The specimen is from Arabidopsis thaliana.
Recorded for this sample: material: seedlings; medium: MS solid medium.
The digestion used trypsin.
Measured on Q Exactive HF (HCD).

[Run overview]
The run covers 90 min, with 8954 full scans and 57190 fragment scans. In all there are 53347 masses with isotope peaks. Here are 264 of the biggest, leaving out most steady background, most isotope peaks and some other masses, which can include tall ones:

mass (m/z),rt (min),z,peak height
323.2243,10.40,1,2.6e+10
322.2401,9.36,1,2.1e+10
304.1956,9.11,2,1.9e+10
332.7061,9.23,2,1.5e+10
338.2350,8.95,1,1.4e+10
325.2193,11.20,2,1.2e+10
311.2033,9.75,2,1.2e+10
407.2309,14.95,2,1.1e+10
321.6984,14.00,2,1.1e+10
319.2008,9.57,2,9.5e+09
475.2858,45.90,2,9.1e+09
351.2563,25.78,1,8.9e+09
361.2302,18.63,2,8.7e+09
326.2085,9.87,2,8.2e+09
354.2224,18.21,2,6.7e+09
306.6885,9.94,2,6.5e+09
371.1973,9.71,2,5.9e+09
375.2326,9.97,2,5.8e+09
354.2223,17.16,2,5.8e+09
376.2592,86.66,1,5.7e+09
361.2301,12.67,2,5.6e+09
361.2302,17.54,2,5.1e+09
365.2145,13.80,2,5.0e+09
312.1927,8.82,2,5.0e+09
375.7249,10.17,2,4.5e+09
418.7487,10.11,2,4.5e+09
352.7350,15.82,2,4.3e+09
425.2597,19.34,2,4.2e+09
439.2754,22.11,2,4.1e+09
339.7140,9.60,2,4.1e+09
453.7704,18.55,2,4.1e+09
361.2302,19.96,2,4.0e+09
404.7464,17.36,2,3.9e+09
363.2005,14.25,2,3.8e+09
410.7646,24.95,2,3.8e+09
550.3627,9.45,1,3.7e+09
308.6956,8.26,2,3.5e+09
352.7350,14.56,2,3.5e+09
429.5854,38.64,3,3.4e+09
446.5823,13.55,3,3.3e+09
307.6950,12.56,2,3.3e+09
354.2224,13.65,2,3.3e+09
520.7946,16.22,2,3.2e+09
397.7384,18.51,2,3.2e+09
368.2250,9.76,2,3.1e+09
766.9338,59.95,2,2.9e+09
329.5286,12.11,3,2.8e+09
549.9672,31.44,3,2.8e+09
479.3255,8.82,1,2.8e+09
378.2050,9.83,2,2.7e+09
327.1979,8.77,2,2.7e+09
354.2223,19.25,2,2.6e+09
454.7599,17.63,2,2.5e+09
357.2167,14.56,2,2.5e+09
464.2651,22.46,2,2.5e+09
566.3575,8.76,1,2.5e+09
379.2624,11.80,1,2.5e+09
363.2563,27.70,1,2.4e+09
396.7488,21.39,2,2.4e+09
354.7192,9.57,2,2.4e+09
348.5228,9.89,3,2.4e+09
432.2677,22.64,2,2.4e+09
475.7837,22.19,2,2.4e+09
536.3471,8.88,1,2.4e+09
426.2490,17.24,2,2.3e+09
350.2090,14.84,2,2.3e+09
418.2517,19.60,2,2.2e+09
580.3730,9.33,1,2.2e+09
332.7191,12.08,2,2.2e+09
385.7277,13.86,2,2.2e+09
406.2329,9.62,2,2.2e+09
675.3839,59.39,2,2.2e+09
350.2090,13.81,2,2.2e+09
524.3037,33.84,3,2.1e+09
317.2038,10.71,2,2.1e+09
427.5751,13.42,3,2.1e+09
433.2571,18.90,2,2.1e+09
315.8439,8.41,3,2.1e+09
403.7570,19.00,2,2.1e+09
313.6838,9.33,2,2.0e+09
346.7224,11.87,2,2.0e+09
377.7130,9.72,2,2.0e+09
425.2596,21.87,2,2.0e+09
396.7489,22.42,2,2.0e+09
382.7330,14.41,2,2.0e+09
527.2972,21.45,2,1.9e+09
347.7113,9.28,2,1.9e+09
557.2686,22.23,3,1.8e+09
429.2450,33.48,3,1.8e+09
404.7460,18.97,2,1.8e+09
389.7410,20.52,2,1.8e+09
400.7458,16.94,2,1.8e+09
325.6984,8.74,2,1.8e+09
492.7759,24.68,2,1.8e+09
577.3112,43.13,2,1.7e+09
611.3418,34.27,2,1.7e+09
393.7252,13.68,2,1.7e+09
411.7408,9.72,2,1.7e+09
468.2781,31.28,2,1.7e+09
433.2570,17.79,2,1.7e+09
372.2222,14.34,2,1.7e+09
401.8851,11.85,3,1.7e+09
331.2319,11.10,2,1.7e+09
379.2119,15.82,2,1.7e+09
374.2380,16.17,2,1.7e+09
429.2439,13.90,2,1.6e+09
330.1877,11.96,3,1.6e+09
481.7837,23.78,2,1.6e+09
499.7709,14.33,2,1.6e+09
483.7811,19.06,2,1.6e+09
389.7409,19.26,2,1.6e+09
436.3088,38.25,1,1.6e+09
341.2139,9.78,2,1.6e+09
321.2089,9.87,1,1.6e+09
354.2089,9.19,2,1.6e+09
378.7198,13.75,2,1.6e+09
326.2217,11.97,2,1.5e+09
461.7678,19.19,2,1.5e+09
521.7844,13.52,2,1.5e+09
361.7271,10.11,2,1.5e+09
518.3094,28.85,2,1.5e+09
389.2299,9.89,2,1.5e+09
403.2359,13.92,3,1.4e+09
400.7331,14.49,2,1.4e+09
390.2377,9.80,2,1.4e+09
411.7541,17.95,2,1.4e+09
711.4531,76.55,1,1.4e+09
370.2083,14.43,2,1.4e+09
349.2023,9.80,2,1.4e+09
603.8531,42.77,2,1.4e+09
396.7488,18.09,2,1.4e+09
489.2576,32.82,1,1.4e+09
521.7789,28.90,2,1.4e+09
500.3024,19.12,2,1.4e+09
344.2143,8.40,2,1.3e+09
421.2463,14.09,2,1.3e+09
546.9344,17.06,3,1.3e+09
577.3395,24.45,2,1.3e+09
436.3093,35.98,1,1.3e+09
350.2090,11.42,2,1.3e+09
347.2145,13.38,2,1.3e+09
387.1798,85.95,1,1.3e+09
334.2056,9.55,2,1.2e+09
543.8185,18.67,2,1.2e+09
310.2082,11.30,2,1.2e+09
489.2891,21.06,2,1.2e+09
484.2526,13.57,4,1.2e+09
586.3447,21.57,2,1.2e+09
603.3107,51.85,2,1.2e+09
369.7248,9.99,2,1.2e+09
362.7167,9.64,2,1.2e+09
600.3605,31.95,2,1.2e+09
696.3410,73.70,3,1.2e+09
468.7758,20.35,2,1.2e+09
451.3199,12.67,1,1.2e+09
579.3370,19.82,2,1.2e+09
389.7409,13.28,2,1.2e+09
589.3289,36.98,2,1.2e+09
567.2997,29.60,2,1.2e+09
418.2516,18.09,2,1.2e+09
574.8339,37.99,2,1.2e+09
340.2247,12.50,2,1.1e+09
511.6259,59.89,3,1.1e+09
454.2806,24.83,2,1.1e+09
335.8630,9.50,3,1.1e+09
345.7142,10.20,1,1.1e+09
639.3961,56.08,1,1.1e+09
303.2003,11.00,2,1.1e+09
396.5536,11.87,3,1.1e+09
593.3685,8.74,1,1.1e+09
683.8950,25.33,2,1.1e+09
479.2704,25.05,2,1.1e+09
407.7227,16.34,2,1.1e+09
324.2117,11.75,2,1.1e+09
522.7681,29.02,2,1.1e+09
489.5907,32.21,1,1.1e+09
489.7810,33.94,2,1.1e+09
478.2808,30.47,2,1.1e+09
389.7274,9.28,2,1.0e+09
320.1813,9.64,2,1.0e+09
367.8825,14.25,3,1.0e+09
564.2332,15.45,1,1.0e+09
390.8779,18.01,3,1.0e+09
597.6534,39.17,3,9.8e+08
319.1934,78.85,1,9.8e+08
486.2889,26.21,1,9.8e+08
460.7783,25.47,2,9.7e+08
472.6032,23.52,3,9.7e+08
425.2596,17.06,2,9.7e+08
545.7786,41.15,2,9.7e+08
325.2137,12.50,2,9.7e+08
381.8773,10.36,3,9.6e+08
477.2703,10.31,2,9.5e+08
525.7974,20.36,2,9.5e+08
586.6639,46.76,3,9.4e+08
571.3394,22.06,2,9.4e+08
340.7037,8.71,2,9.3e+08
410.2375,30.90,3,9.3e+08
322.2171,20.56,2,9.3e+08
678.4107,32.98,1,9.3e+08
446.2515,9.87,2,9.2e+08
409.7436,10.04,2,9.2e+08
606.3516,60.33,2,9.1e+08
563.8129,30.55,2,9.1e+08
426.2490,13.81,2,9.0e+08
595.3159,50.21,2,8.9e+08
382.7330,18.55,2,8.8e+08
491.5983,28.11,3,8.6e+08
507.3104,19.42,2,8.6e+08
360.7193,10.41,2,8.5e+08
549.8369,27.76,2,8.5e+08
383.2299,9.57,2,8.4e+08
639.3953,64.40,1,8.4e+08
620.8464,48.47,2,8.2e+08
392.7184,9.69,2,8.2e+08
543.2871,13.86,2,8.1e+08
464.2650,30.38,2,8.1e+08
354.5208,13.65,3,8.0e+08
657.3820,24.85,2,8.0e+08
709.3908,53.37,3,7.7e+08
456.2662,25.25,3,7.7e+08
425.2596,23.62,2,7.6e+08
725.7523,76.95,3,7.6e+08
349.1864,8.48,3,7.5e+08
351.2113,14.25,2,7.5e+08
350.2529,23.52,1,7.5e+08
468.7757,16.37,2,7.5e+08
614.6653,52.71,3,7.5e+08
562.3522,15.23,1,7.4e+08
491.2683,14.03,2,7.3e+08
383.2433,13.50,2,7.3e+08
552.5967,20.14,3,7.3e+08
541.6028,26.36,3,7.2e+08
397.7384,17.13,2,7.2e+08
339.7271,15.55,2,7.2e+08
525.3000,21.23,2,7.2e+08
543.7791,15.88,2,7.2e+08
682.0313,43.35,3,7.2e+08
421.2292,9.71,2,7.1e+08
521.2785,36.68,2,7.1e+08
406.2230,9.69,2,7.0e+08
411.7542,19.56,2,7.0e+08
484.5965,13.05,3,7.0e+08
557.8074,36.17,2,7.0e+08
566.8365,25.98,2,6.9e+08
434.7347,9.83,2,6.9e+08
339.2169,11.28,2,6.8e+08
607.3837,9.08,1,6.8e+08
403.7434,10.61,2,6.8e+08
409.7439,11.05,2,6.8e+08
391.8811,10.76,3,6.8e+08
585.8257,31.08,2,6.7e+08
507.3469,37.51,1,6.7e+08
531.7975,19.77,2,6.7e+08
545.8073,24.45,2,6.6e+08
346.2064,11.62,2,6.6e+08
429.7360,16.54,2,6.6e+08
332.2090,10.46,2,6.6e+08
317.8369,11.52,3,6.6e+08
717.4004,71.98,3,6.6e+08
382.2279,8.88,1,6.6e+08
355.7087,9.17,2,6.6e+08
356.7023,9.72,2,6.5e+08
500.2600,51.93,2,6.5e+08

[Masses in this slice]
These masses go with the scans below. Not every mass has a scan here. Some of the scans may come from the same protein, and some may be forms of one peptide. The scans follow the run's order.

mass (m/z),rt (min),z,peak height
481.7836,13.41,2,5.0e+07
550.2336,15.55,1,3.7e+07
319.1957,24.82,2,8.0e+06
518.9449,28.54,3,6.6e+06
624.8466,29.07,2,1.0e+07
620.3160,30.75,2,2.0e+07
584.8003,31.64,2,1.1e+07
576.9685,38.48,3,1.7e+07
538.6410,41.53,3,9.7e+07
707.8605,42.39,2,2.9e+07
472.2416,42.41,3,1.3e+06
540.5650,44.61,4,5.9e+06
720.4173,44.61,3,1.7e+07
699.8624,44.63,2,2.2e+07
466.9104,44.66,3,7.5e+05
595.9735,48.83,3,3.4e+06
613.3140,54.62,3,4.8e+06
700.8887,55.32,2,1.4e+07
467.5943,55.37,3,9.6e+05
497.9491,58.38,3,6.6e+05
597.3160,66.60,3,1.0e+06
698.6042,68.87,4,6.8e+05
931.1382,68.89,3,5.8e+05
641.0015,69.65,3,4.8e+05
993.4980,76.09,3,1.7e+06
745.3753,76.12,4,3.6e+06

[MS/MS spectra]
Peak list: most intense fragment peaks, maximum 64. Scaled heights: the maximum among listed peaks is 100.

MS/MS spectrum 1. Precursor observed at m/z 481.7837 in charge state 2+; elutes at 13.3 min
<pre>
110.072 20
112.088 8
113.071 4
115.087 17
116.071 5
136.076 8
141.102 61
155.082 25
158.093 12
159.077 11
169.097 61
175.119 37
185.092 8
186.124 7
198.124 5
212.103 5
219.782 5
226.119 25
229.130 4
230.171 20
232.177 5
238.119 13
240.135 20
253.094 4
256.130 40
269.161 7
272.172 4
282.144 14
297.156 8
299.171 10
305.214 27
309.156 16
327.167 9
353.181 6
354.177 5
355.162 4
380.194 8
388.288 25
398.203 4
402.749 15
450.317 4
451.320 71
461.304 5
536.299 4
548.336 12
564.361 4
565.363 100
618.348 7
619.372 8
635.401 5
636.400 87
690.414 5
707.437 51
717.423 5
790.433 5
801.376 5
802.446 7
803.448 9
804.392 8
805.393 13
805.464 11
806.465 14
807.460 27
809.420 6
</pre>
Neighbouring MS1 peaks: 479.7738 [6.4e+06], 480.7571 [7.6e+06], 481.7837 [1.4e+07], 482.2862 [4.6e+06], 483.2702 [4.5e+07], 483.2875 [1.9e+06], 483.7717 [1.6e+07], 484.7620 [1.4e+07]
Marked peaks: y1 +K[TMTpro] (451.320) | y2 +N (565.363) | y3 +A (636.400) | y4 +A (707.437) | y5++ +P (402.749) | b2 +TG (159.077) | b3 +P (256.130) | b4 +A (327.167) | b5 +A (398.203) | y2-NH3 (548.336) | y3-NH3 (619.372) | y4-NH3 (690.414) | b3-H2O (238.119) | b4-H2O (309.156) | b5-H2O (380.194) | a4 (299.171) | internal-PA-CO (141.102) | internal-GP (155.082) | internal-PA (169.097) | internal-GPA (226.119) | internal-PAA (240.135) | internal-GPAA (297.156) | internal-PAAN (354.177) | tag ion (305.214)
Rank 1: TGPAANK[TMTpro]
Probability: 0.95
Other possibilities: none

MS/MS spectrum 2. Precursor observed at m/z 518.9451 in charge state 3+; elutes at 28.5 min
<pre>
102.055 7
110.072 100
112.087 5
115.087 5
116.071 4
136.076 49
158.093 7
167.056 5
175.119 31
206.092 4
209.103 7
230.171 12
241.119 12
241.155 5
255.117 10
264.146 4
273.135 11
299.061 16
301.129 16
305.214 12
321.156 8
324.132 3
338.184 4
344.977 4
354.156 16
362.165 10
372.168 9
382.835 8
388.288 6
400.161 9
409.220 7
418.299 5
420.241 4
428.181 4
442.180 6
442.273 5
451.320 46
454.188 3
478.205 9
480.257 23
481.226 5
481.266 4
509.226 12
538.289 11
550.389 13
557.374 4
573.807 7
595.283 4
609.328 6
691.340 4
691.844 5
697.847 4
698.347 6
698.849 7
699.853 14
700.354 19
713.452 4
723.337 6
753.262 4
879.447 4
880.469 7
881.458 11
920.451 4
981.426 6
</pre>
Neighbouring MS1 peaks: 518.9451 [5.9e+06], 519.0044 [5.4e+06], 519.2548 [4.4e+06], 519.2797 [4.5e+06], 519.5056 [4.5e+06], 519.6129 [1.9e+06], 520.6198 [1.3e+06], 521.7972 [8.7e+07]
Marked peaks: y1 +R (175.119) | y2 +Y (338.184) | y3 +A (409.220) | y4 +A (480.257) | y5 +D (595.283) | y6 +Q (723.337) | y8 +EE (981.426) | b1 +[TMTpro]-L (418.299) | b6++ (538.289) | b7++ +A (573.807) | b8++ +A (609.328) | y1-NH3 (158.093) | y2-NH3 (321.156) | b2-NH3 (557.374) | E immonium (102.055) | R-NH3 immonium (112.087) | Y immonium (136.076) | tag ion (305.214)
Rank 1: [TMTpro]-LREEQDAAYR
Probability: 0.99
Other possibilities: none

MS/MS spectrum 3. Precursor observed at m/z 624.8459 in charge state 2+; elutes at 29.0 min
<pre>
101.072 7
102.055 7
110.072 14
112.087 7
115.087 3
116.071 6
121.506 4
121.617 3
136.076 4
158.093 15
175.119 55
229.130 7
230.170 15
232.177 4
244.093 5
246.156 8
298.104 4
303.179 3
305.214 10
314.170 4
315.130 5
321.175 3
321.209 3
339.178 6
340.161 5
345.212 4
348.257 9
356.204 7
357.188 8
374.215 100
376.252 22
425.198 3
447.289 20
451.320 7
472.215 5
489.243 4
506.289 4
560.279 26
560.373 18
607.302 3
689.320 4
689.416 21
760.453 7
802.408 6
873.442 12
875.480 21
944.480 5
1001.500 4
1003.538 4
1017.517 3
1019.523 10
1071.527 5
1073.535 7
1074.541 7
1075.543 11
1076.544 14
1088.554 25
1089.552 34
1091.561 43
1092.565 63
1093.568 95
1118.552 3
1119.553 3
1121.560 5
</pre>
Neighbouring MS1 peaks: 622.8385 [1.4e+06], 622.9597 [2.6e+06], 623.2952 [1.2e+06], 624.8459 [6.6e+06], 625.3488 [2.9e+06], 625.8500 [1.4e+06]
Marked peaks: y1 +R (175.119) | y2 +A (246.156) | y3 +Q (374.215) | y4 +D (489.243) | y5 +A (560.279) | y6 +E (689.320) | y7 +L (802.408) | y8 +A (873.442) | b1 +[TMTpro]-A (376.252) | b2 +A (447.289) | b3 +L (560.373) | b4 +E (689.416) | b5 +A (760.453) | b6 +D (875.480) | b7 +Q (1003.538) | y1-NH3 (158.093) | y2-NH3 (229.130) | y3-H2O (356.204) | y3-NH3 (357.188) | y4-NH3 (472.215) | a1 (348.257) | internal-DQ (244.093) | internal-ALE (314.170) | internal-ADQ (315.130) | Q immonium (101.072) | E immonium (102.055) | R-NH3 immonium (112.087) | tag ion (305.214)
Rank 1: [TMTpro]-AALEADQAR
Probability: 0.99
Other possibilities: none

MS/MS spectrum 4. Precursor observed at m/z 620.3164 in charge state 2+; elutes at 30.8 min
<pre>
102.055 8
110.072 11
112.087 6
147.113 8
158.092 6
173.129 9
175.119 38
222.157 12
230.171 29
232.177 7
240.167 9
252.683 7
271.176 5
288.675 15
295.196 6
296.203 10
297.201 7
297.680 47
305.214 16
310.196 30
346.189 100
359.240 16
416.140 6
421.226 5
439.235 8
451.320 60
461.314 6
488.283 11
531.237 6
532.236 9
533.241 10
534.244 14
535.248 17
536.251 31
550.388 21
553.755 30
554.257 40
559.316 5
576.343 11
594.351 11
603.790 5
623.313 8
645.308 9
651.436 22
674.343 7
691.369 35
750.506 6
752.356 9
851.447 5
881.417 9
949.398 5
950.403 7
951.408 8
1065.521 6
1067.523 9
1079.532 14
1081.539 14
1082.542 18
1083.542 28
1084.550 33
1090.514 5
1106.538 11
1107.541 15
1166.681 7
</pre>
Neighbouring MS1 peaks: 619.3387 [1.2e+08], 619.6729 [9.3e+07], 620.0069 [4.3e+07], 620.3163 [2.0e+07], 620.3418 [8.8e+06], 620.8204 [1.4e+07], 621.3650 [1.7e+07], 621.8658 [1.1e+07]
Marked peaks: y1 +R (175.119) | y3 +AL (359.240) | y4 +E (488.283) | b3 +[TMTpro]-SC[Carbamidomethyl]A (623.313) | b4 +E (752.356) | b7 +EAL (1065.521) | y1-NH3 (158.092) | y2-NH3 (271.176) | E immonium (102.055) | R-NH3 immonium (112.087) | tag ion (305.214)
Rank 1: [TMTpro]-SC[Carbamidomethyl]AEEALR
Probability: 0.90
Other possibilities: none

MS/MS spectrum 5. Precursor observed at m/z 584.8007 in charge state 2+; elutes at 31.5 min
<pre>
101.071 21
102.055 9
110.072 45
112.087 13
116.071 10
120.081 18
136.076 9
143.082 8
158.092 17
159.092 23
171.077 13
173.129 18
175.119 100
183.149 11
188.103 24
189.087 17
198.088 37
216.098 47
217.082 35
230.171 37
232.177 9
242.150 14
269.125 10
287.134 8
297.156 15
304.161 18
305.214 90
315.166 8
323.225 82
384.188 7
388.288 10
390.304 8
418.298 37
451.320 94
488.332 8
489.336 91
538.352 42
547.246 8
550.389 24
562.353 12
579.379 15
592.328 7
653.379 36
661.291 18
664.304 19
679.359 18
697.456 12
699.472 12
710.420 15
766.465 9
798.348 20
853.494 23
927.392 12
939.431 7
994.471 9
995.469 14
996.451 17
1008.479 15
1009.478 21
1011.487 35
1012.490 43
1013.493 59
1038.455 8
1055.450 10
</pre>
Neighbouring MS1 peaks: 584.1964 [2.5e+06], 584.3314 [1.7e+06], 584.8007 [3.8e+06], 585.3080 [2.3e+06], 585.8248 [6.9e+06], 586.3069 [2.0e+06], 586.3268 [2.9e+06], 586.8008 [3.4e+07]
Marked peaks: y1 +R (175.119) | y2 +E (304.161) | y5 +SSW (664.304) | b3 +[TMTpro]-AES (592.328) | b4 +S (679.359) | b6 +WE (994.471) | y1-NH3 (158.092) | y2-NH3 (287.134) | E immonium (102.055) | R-NH3 immonium (112.087) | W immonium (159.092) | tag ion (305.214)
Rank 1: [TMTpro]-AESSWER
Probability: 0.90
Other possibilities: none

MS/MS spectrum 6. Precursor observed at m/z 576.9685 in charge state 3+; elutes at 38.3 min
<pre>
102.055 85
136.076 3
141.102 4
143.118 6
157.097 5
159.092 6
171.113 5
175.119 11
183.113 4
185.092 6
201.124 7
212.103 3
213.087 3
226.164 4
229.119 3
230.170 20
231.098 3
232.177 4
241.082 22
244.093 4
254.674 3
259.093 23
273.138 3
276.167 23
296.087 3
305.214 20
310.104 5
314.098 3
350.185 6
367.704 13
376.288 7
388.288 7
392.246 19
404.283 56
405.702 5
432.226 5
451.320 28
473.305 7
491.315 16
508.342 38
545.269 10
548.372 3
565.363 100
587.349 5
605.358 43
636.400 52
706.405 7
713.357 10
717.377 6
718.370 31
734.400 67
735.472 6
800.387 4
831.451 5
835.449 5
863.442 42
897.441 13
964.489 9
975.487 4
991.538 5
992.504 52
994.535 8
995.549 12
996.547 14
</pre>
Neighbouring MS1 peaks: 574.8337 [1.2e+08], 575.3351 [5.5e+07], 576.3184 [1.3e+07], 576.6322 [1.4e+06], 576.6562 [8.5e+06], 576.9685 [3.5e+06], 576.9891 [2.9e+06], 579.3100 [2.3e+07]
Marked peaks: y1 +R (175.119) | y2 +T (276.167) | y5 +PGD (545.269) | y5++ (273.138) | y7 +PA (713.357) | y8 +S (800.387) | y9 +P (897.441) | b1 +[TMTpro]-S (392.246) | b4 +PND (718.370) | b5 +L (831.451) | tag ion (305.214)
Rank 1: [TMTpro]-SPNDLPSPAPGDTR picked at isotope +1
Probability: 0.99
Other possibilities: none

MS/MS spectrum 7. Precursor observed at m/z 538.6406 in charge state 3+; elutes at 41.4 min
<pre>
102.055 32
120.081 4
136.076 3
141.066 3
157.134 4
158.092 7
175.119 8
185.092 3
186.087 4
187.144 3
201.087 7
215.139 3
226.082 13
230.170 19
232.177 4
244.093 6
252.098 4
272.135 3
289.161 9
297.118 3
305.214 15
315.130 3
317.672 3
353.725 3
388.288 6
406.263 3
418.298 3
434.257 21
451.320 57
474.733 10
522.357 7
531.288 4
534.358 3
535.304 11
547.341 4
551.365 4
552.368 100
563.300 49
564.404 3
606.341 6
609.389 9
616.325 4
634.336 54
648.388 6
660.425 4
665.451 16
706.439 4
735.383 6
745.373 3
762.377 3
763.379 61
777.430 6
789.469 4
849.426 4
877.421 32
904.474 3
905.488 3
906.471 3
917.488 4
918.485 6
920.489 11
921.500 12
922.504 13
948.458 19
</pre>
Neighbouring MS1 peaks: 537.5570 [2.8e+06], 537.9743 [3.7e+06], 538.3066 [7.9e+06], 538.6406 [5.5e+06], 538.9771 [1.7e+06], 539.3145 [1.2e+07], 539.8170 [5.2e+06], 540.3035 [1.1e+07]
Marked peaks: y1 +K[TMTpro] (451.320) | y2 +T (552.368) | y3 +I (665.451) | b1 +[TMTpro]-E (434.257) | b2 +E (563.300) | b3 +A (634.336) | b4 +E (763.379) | b5 +N (877.421) | b6 +A (948.458) | y2-H2O (534.358) | b3-H2O (616.325) | b4-H2O (745.373) | a1 (406.263) | a2 (535.304) | a3 (606.341) | a4 (735.383) | a5 (849.426) | internal-NA-CO (158.092) | internal-NA (186.087) | internal-IT-CO (187.144) | internal-EA (201.087) | internal-IT (215.139) | internal-EN-H2O (226.082) | internal-EN (244.093) | internal-AEN-H2O (297.118) | internal-AEN (315.130) | E immonium (102.055) | tag ion (305.214)
Rank 1: [TMTpro]-EEAENAITK[TMTpro] picked at isotope +1
Probability: 0.99
Other possibilities: none

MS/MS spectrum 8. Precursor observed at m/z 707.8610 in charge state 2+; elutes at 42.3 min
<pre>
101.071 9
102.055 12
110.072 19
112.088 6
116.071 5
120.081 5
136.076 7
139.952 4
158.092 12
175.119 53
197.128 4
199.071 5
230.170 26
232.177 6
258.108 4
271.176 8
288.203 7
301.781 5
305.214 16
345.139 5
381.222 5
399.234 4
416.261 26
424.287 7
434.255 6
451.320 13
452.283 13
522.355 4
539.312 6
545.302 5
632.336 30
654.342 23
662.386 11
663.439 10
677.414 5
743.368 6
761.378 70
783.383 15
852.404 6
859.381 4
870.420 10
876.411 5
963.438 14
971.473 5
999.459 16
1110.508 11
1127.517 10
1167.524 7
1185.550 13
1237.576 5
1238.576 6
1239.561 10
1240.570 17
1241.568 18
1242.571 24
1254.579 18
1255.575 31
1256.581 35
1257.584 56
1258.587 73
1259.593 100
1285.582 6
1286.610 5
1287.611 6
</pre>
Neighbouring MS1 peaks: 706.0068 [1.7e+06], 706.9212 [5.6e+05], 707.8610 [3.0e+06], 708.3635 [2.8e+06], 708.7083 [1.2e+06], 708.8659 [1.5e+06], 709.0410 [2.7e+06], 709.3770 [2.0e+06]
Marked peaks: y1 +R (175.119) | y2 +I (288.203) | y3 +Q (416.261) | y4 +E (545.302) | y5 +S (632.336) | y6 +E (761.378) | y7 +D (876.411) | y8 +S (963.438) | b1 +[TMTpro]-F (452.283) | b2 +S (539.312) | b3 +D (654.342) | b4 +E (783.383) | b5 +S (870.420) | b6 +E (999.459) | b7 +Q (1127.517) | y1-NH3 (158.092) | y2-NH3 (271.176) | y3-NH3 (399.234) | y6-H2O (743.368) | y7-NH3 (859.381) | b5-H2O (852.404) | a1 (424.287) | internal-SEQ (345.139) | Q immonium (101.071) | E immonium (102.055) | R-NH3 immonium (112.088) | F immonium (120.081) | tag ion (305.214)
Rank 1: [TMTpro]-FSDESEQIR
Probability: 0.99
Other possibilities: none

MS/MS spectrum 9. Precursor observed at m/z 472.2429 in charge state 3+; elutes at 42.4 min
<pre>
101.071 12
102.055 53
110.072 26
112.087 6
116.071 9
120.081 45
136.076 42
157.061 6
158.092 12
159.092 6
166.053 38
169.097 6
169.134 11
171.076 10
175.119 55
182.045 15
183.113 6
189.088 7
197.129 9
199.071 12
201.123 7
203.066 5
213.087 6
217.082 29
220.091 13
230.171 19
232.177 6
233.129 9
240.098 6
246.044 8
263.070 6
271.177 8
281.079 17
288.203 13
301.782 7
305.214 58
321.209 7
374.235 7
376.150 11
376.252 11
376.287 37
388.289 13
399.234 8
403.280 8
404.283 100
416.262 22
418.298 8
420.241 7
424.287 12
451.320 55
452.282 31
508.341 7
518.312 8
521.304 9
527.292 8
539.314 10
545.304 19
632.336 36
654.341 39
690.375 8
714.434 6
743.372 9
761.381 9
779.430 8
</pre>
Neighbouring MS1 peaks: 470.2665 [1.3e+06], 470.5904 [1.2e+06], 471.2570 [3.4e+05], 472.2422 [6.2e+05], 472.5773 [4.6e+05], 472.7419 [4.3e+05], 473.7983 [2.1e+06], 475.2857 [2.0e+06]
The same neutral mass as scan 8, at another charge and at about the same time. Recurring here: scan 8's b2, b3, y1, y2, y3, y4, y5 and y6.
Marked peaks: y1 +R (175.119) | y2 +I (288.203) | y3 +Q (416.262) | y4 +E (545.304) | y5 +S (632.336) | y6 +E (761.381) | b1 +[TMTpro]-F (452.282) | b2 +S (539.314) | b3 +D (654.341) | y1-NH3 (158.092) | y2-NH3 (271.177) | y3-NH3 (399.234) | y4-H2O (527.292) | y6-H2O (743.372) | b2-H2O (521.304) | a1 (424.287) | Q immonium (101.071) | E immonium (102.055) | R-NH3 immonium (112.087) | F immonium (120.081) | tag ion (305.214)
Rank 1: [TMTpro]-FSDESEQIR
Probability: 0.99
Other possibilities: none

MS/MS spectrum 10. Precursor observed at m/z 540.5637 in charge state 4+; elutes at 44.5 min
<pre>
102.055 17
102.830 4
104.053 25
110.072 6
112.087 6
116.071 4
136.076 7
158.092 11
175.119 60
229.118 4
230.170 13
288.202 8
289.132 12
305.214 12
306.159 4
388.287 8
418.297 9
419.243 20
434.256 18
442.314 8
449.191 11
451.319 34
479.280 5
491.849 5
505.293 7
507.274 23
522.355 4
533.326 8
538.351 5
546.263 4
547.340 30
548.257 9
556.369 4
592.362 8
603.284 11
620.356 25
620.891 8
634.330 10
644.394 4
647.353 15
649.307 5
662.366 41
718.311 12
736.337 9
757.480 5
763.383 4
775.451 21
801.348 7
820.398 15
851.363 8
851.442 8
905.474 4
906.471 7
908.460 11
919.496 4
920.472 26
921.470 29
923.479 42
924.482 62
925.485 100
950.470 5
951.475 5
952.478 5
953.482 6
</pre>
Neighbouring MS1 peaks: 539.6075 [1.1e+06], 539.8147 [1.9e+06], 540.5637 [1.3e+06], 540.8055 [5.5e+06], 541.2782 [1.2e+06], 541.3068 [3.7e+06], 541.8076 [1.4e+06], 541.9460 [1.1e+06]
Marked peaks: y1 +K[TMTpro] (451.319) | y2++ +K[TMTpro] (442.314) | y3++ +V (491.849) | y4++ +E (556.369) | y5++ +E (620.891) | b1 +[TMTpro]-E (434.256) | b2 +A (505.293) | b3 +E (634.330) | b4 +E (763.383) | b5 +G (820.398) | E immonium (102.055) | tag ion (305.214)
Rank 1: [TMTpro]-EAEEGVEEVK[TMTpro]K[TMTpro]
Probability: 0.90
Other possibilities: none

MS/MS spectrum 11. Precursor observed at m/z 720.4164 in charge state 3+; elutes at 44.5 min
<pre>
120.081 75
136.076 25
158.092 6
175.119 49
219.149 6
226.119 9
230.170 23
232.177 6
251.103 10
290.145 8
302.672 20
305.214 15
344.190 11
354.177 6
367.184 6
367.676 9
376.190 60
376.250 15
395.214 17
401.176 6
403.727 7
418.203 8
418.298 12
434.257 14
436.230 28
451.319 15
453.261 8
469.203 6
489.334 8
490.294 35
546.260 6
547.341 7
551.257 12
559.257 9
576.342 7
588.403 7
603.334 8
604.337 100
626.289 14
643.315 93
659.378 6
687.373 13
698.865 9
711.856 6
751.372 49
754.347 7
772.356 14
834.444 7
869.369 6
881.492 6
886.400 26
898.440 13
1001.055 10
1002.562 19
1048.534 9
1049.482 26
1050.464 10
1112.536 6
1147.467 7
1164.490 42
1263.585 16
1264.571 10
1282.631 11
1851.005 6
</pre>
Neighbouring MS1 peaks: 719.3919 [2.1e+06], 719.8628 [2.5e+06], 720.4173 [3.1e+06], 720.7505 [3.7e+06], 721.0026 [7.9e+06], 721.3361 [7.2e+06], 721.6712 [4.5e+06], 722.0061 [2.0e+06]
Marked peaks: y1 +K[TMTpro] (451.319) | b1 +[TMTpro]-E (434.257) | tag ion (305.214)
Rank 1: [TMTpro]-EAEEGVEEVK[TMTpro]K[TMTpro]
Probability: 0.60
Other possibilities: none of these (0.40)

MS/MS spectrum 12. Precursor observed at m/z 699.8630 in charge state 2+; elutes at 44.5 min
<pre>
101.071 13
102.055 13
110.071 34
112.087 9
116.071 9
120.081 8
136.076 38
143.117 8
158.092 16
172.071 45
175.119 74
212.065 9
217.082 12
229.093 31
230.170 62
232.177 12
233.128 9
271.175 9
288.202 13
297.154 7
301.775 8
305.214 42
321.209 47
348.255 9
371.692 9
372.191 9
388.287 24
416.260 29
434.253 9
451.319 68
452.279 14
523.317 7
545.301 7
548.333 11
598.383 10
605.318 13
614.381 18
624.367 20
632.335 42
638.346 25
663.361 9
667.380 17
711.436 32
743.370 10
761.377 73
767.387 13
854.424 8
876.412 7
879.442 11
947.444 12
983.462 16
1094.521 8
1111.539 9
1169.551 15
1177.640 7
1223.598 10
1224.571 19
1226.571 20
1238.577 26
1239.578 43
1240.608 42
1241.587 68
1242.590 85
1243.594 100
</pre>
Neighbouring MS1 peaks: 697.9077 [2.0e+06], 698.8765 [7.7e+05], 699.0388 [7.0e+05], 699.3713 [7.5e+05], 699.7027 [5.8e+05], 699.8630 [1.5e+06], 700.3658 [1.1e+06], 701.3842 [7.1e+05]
Marked peaks: y1 +R (175.119) | y2 +I (288.202) | y3 +Q (416.260) | y4 +E (545.301) | y5 +S (632.335) | y6 +E (761.377) | y7 +D (876.412) | y8 +A (947.444) | b1 +[TMTpro]-F (452.279) | b2 +A (523.317) | b3 +D (638.346) | b4 +E (767.387) | b5 +S (854.424) | b6 +E (983.462) | y1-NH3 (158.092) | y2-NH3 (271.175) | y6-H2O (743.370) | y6-H2O++ (372.191) | Q immonium (101.071) | E immonium (102.055) | R-NH3 immonium (112.087) | F immonium (120.081) | tag ion (305.214)
Rank 1: [TMTpro]-FADESEQIR
Probability: 0.99
Other possibilities: none

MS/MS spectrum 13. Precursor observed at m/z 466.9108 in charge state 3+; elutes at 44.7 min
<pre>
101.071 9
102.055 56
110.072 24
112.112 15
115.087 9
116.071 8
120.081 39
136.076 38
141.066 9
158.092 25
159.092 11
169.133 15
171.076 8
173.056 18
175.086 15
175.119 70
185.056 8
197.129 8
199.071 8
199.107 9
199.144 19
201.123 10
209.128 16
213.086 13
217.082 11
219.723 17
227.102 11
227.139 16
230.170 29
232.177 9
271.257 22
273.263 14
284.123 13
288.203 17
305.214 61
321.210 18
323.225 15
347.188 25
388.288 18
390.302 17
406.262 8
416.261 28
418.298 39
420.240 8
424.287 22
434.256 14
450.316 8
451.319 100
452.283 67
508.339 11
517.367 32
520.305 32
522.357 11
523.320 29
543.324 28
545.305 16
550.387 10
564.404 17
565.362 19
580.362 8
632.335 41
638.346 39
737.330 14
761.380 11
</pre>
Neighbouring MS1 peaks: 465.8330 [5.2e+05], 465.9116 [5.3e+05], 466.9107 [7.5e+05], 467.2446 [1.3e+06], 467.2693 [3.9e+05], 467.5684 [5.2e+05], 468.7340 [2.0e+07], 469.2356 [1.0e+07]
The same neutral mass as scan 12, at another charge and at about the same time. Recurring here: that scan's b2, b3, y1, y2, y3, y4, y5 and y6.
Marked peaks: y1 +R (175.119) | y2 +I (288.203) | y3 +Q (416.261) | y4 +E (545.305) | y5 +S (632.335) | y6 +E (761.380) | b1 +[TMTpro]-F (452.283) | b2 +A (523.320) | b3 +D (638.346) | y1-NH3 (158.092) | a1 (424.287) | Q immonium (101.071) | E immonium (102.055) | F immonium (120.081) | tag ion (305.214)
Rank 1: [TMTpro]-FADESEQIR
Probability: 0.99
Other possibilities: none

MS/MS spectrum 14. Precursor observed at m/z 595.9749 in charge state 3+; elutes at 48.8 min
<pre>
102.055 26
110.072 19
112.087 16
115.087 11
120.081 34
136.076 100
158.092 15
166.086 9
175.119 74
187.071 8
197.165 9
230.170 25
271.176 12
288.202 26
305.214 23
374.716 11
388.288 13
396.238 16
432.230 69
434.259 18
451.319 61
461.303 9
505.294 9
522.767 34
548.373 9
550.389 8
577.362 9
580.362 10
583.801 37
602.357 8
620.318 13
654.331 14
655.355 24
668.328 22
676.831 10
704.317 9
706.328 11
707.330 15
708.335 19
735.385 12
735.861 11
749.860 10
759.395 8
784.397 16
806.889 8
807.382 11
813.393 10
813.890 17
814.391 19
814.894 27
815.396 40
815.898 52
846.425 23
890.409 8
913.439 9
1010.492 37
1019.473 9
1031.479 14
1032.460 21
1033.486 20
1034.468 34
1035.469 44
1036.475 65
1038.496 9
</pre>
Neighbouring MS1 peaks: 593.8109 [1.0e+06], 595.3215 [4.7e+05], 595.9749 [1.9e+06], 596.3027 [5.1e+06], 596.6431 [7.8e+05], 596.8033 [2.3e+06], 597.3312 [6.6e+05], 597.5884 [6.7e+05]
Marked peaks: y1 +R (175.119) | y2 +I (288.202) | y5 +GFY (655.355) | y6 +E (784.397) | y7 +E (913.439) | y8 +P (1010.492) | y9++ +R (583.801) | y11++ +AD (676.831) | b1 +[TMTpro]-E (434.259) | b2 +A (505.294) | b3 +D (620.318) | b9++ (668.328) | b10++ +Y (749.860) | y1-NH3 (158.092) | y2-NH3 (271.176) | b4-NH3 (759.395) | E immonium (102.055) | R-NH3 immonium (112.087) | F immonium (120.081) | Y immonium (136.076) | tag ion (305.214)
Rank 1: [TMTpro]-EADRPEEGFYIR
Probability: 0.99
Other possibilities: none

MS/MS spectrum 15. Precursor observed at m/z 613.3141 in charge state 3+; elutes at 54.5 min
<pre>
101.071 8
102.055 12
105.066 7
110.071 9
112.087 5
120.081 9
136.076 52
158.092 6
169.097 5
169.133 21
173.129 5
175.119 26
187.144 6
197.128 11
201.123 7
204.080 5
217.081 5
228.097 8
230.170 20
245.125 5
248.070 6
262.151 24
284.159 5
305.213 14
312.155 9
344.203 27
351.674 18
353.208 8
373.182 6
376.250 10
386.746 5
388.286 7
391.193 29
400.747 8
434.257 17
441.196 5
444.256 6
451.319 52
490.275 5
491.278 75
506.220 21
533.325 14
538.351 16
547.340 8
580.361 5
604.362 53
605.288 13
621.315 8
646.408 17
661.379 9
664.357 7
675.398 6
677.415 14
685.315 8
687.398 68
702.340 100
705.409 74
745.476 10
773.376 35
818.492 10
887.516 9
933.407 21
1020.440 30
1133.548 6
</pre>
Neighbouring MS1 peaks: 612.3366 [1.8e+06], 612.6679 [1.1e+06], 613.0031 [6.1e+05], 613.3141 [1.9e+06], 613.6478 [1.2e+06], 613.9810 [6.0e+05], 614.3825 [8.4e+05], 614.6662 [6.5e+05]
Marked peaks: y1 +R (175.119) | y2 +S (262.151) | y3 +E (391.193) | y4 +D (506.220) | y5 +V (605.288) | y6 +P (702.340) | y6++ (351.674) | y7 +A (773.376) | y8 +C[Carbamidomethyl] (933.407) | y9 +S (1020.440) | b1 +[TMTpro]-A (376.250) | b2 +D (491.278) | b3 +I (604.362) | b4 +T (705.409) | b5 +L (818.492) | y1-NH3 (158.092) | y2-NH3 (245.125) | y3-H2O (373.182) | y6-NH3 (685.315) | b4-H2O (687.398) | b6-H2O (887.516) | a4 (677.415) | internal-AP (169.097) | internal-PV-CO (169.133) | internal-LS-CO (173.129) | internal-PV (197.128) | internal-LS (201.123) | internal-ES (217.081) | internal-SC[Carbamidomethyl] (248.070) | internal-PVD (312.155) | internal-PVDE (441.196) | E immonium (102.055) | R-NH3 immonium (112.087) | tag ion (305.213)
Rank 1: [TMTpro]-ADITLSC[Carbamidomethyl]APVDESR
Probability: 0.99
Other possibilities: none

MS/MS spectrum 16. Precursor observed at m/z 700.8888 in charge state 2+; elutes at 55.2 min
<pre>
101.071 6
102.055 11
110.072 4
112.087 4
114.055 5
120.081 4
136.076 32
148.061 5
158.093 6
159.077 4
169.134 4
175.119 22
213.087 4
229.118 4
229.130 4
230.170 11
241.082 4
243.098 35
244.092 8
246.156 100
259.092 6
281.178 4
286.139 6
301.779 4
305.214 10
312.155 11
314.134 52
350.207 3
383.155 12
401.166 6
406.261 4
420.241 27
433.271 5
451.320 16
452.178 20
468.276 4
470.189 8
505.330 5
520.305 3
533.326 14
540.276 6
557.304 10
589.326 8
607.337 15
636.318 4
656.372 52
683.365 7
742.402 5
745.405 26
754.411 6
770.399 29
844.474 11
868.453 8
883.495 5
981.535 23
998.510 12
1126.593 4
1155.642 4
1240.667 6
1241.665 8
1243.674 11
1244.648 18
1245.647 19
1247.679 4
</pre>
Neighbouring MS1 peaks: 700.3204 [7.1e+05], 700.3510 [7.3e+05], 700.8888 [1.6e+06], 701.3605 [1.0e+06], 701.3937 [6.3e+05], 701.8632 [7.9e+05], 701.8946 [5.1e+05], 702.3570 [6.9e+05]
Marked peaks: y1 +R (175.119) | y2 +A (246.156) | y5 +PVD (557.304) | y6 +V (656.372) | y8 +PD (868.453) | y9 +L (981.535) | b1 +[TMTpro]-D (420.241) | b2 +L (533.326) | b4 +PD (745.405) | b5 +V (844.474) | y1-NH3 (158.093) | y2-NH3 (229.130) | y5-NH3 (540.276) | a2 (505.330) | internal-VDA (286.139) | internal-PDV (312.155) | R-NH3 immonium (112.087) | tag ion (305.214)
Rank 1: [TMTpro]-DLPDVPVDAR
Probability: 0.99
Other possibilities: none

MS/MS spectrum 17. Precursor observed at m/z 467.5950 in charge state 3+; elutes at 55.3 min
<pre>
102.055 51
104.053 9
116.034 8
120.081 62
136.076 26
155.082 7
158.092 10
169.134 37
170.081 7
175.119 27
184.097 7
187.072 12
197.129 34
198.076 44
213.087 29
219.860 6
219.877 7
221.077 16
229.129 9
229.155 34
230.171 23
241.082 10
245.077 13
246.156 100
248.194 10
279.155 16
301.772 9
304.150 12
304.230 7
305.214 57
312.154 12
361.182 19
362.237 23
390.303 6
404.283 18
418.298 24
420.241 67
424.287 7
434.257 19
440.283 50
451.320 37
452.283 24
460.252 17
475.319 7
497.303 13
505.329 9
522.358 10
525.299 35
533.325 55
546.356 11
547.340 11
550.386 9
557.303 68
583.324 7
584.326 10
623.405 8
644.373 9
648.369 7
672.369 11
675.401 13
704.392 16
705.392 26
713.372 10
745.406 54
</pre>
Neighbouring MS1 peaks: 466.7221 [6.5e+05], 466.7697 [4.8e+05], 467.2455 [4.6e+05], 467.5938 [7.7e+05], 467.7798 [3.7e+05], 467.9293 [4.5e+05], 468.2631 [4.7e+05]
Same neutral mass as scan 16, in a different charge state and at about the same time. Shared peaks include that scan's b1, b2, b4, y1, y2 and y5.
Marked peaks: y1 +R (175.119) | y2 +A (246.156) | y3 +D (361.182) | y4 +V (460.252) | y5 +P (557.303) | y5++ (279.155) | b1 +[TMTpro]-D (420.241) | b2 +L (533.325) | b4 +PD (745.406) | y1-NH3 (158.092) | y2-NH3 (229.129) | a2 (505.329) | internal-PDV (312.154) | tag ion (305.214)
Rank 1: [TMTpro]-DLPDVPVDAR
Probability: 0.99
Other possibilities: none

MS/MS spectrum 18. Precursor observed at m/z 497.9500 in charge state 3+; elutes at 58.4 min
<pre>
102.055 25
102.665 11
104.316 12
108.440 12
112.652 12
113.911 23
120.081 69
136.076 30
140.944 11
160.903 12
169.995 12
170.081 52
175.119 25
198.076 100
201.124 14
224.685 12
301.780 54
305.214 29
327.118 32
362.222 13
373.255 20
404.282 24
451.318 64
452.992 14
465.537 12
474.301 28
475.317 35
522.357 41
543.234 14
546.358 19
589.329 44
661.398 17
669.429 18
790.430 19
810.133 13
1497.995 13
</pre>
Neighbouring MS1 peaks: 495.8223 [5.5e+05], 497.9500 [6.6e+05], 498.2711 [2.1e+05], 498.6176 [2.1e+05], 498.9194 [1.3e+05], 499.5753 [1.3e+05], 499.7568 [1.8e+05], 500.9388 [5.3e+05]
Marked peaks: y1 +R (175.119) | y3 +VV (373.255) | y4 +T (474.301) | y5 +D (589.329) | b1 +[TMTpro]-V (404.282) | b2 +A (475.317) | b3 +A (546.358) | b5 +ED (790.430) | E immonium (102.055) | tag ion (305.214)
Rank 1: [TMTpro]-VAAEDIDTVVR
Probability: 0.99
Other possibilities: none

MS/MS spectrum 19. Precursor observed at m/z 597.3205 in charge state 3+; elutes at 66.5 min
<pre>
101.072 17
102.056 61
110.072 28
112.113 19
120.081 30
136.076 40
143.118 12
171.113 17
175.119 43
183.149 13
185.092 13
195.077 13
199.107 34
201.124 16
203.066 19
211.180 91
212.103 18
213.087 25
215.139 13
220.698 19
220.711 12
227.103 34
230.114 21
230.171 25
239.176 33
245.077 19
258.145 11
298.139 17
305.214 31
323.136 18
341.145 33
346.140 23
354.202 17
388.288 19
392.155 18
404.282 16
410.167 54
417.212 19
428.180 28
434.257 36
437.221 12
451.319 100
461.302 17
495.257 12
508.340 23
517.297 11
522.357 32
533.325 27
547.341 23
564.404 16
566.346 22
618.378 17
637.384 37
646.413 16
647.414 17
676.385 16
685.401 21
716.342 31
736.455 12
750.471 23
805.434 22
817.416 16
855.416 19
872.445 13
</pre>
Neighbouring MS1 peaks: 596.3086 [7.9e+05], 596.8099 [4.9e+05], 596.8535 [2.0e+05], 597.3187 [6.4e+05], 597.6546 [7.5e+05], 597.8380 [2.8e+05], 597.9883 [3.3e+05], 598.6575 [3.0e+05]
Marked peaks: y1 +R (175.119) | y3 +WR (517.297) | y6 +PEE (872.445) | b1 +[TMTpro]-E (434.257) | b2 +L (547.341) | b3 +E (676.385) | b4 +E (805.434) | y6-NH3 (855.416) | E immonium (102.056) | tag ion (305.214)
Rank 1: [TMTpro]-ELEELPEEWRR
Probability: 0.80
Other possibilities: none of these (0.20)

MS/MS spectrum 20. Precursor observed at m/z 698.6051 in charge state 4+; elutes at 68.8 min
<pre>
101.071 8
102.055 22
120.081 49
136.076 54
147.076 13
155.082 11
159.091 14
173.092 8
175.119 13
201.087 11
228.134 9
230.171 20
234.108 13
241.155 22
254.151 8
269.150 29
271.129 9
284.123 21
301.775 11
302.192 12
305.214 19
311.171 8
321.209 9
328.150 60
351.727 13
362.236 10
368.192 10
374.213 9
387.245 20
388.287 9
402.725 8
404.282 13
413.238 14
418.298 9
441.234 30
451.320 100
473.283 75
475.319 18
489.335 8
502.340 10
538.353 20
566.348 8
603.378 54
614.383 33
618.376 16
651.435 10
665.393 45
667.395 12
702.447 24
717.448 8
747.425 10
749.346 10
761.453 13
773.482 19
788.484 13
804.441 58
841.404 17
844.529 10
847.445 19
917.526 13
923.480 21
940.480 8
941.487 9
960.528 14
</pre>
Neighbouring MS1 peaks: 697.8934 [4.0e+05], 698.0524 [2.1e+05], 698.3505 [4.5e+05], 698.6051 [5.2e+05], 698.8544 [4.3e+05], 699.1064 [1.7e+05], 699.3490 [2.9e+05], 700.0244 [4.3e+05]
Marked peaks: y1 +K[TMTpro] (451.320) | y2 +Y (614.383) | y3 +F (761.453) | b1 +[TMTpro]-G (362.236) | b2 +L (475.319) | b3 +Q (603.378) | b4 +V (702.447) | b5 +A (773.482) | b6 +A (844.529) | internal-PGE (284.123) | Q immonium (101.071) | E immonium (102.055) | F immonium (120.081) | Y immonium (136.076) | tag ion (305.214)
Rank 1: [TMTpro]-GLQVAAEEDSPGEAQEDFYK[TMTpro]
Probability: 0.90
Other possibilities: none

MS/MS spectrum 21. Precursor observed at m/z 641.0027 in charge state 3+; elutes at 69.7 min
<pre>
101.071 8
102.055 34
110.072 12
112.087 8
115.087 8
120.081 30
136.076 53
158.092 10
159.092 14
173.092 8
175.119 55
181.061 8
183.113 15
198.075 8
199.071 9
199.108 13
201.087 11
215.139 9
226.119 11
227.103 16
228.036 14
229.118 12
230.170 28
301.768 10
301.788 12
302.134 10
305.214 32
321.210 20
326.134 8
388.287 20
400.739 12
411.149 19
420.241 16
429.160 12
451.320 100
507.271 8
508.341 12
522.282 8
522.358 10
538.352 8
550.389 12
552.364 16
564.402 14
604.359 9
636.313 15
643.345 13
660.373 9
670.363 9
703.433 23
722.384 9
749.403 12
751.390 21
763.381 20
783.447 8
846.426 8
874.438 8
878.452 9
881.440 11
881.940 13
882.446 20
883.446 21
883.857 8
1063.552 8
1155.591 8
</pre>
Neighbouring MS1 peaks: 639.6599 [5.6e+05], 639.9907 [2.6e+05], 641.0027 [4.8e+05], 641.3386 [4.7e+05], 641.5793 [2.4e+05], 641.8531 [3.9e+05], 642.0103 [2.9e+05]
Marked peaks: y1 +R (175.119) | y6++ (400.739) | y8++ +NE (522.282) | y10++ +IE (643.345) | y12++ +SE (751.390) | b1 +[TMTpro]-D (420.241) | b2 +S (507.271) | b3 +E (636.313) | b4 +I (749.403) | b5 +E (878.452) | y1-NH3 (158.092) | y5-NH3 (670.363) | y6-NH3 (783.447) | y9-NH3 (1155.591) | E immonium (102.055) | R-NH3 immonium (112.087) | tag ion (305.214)
Rank 1: [TMTpro]-DSEIENELNELRR
Probability: 0.99
Other possibilities: none

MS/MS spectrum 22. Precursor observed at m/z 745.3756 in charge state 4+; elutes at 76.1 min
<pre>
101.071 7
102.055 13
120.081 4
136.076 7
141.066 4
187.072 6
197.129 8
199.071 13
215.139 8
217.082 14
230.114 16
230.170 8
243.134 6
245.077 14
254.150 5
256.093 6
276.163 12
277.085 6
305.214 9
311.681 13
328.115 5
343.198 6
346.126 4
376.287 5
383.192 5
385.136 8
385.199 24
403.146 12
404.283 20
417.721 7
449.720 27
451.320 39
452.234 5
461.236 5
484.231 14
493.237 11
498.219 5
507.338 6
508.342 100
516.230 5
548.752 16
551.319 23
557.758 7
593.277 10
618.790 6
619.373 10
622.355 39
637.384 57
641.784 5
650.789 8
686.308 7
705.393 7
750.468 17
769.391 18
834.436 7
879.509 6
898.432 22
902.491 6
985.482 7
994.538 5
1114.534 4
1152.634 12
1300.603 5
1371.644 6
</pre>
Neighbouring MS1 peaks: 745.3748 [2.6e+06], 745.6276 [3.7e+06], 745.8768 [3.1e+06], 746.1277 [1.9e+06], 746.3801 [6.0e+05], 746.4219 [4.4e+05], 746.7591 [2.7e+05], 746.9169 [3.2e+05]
Marked peaks: y1 +K[TMTpro] (451.320) | y2 +G (508.342) | y3 +E (637.384) | y4 +L (750.468) | y5 +E (879.509) | y6 +D (994.538) | b1 +[TMTpro]-V (404.283) | b2 +M[Oxidation] (551.319) | b3 +A (622.355) | b4 +M[Oxidation] (769.391) | b5 +E (898.432) | y3-H2O (619.373) | b4-CH4SO (705.393) | b5-CH4SO (834.436) | a1 (376.287) | internal-AD (187.072) | internal-LT-H2O (197.129) | internal-ES-H2O (199.071) | internal-LT (215.139) | internal-ES (217.082) | internal-TQ (230.114) | internal-EL (243.134) | internal-DE (245.077) | internal-M[Oxidation]E (277.085) | internal-ESE-H2O (328.115) | internal-LTQ (343.198) | internal-ESE (346.126) | internal-SEAD (403.146) | Q immonium (101.071) | E immonium (102.055) | tag ion (305.214)
Rank 1: [TMTpro]-VM[Oxidation]AM[Oxidation]ESEADALTQIGTDELEGK[TMTpro]
Probability: 0.99
Other possibilities: none

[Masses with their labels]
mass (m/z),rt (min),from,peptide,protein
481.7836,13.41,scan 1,TGPAANK[TMTpro],RBP45C
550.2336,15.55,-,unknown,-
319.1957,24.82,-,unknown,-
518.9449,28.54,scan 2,[TMTpro]-LREEQDAAYR,PUX10
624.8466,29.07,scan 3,[TMTpro]-AALEADQAR,PUX10
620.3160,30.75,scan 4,[TMTpro]-SC[Carbamidomethyl]AEEALR,RBP45B
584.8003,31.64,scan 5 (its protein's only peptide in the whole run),[TMTpro]-AESSWER,CALS9 (rests on one peptide)
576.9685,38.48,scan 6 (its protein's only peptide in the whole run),[TMTpro]-SPNDLPSPAPGDTR picked at isotope +1,RRM domain-containing protein (A0A178W0G5) (rests on one peptide)
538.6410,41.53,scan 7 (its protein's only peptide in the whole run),[TMTpro]-EEAENAITK[TMTpro] picked at isotope +1,RRM domain-containing protein (A0A178W0G5) (rests on one peptide)
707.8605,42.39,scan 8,[TMTpro]-FSDESEQIR,RBP45B
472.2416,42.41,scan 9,[TMTpro]-FSDESEQIR,RBP45B
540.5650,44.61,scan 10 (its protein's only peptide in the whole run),[TMTpro]-EAEEGVEEVK[TMTpro]K[TMTpro],CSN7 (rests on one peptide)
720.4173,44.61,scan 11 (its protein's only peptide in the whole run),[TMTpro]-EAEEGVEEVK[TMTpro]K[TMTpro] (uncertain),"CSN7, if the peptide is right (rests on one peptide)"
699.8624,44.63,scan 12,[TMTpro]-FADESEQIR,RBP45C
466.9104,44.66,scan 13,[TMTpro]-FADESEQIR,RBP45C
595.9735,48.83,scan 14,[TMTpro]-EADRPEEGFYIR,APL3 (or a close relative)
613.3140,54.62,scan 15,[TMTpro]-ADITLSC[Carbamidomethyl]APVDESR,APL3
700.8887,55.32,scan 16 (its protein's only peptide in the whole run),[TMTpro]-DLPDVPVDAR,Small ribosomal subunit protein mS29 (A0A654EAI6) (rests on one peptide)
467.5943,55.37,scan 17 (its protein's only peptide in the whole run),[TMTpro]-DLPDVPVDAR,Small ribosomal subunit protein mS29 (A0A654EAI6) (rests on one peptide)
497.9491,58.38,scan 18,[TMTpro]-VAAEDIDTVVR,CAMTA6
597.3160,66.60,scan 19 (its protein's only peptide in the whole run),[TMTpro]-ELEELPEEWRR (uncertain),"OTP51, if the peptide is right (rests on one peptide)"
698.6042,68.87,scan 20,[TMTpro]-GLQVAAEEDSPGEAQEDFYK[TMTpro],CAMTA6
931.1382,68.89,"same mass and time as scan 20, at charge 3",[TMTpro]-GLQVAAEEDSPGEAQEDFYK[TMTpro],CAMTA6
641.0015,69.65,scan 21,[TMTpro]-DSEIENELNELRR,VIPP1
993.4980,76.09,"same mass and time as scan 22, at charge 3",[TMTpro]-VM[Oxidation]AM[Oxidation]ESEADALTQIGTDELEGK[TMTpro],VIPP1
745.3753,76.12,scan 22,[TMTpro]-VM[Oxidation]AM[Oxidation]ESEADALTQIGTDELEGK[TMTpro],VIPP1

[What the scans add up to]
- Scans 1, 12 and 13: 2 peptides of Polyadenylate-binding protein RBP45C (RBP45C, Q93W34). These scans cover residues 222-230 and 247-253 of its 415 residues.
- Scans 2 and 3: 2 peptides of Plant UBX domain-containing protein 10 (PUX10, Q9M0N1). These scans cover residues 321-339 of its 480 residues.
- Scans 4, 8 and 9: 2 peptides of Polyadenylate-binding protein RBP45B (RBP45B, Q9SAB3). These scans cover residues 204-212 and 307-314 of its 405 residues.
- Scans 6 and 7: 2 peptides of RRM domain-containing protein (AXX17_At2g31980, A0A178W0G5). These scans cover residues 180-193 and 247-255 of its 308 residues.
- Scans 14 and 15: 2 peptides of Glucose-1-phosphate adenylyltransferase large subunit 3, chloroplastic (APL3, P55231). These scans cover residues 236-249 and 492-503 of its 521 residues. 1 of the peptides could also come from a close relative.
- Scans 18 and 20: 2 peptides of Calmodulin-binding transcription activator 6 (CAMTA6, Q9LSP8). These scans cover residues 154-164 and 759-778 of its 838 residues.
- Scans 21 and 22: 2 peptides of Membrane-associated protein VIPP1, chloroplastic (VIPP1, O80796). These scans cover residues 246-267 and 313-325 of its 330 residues.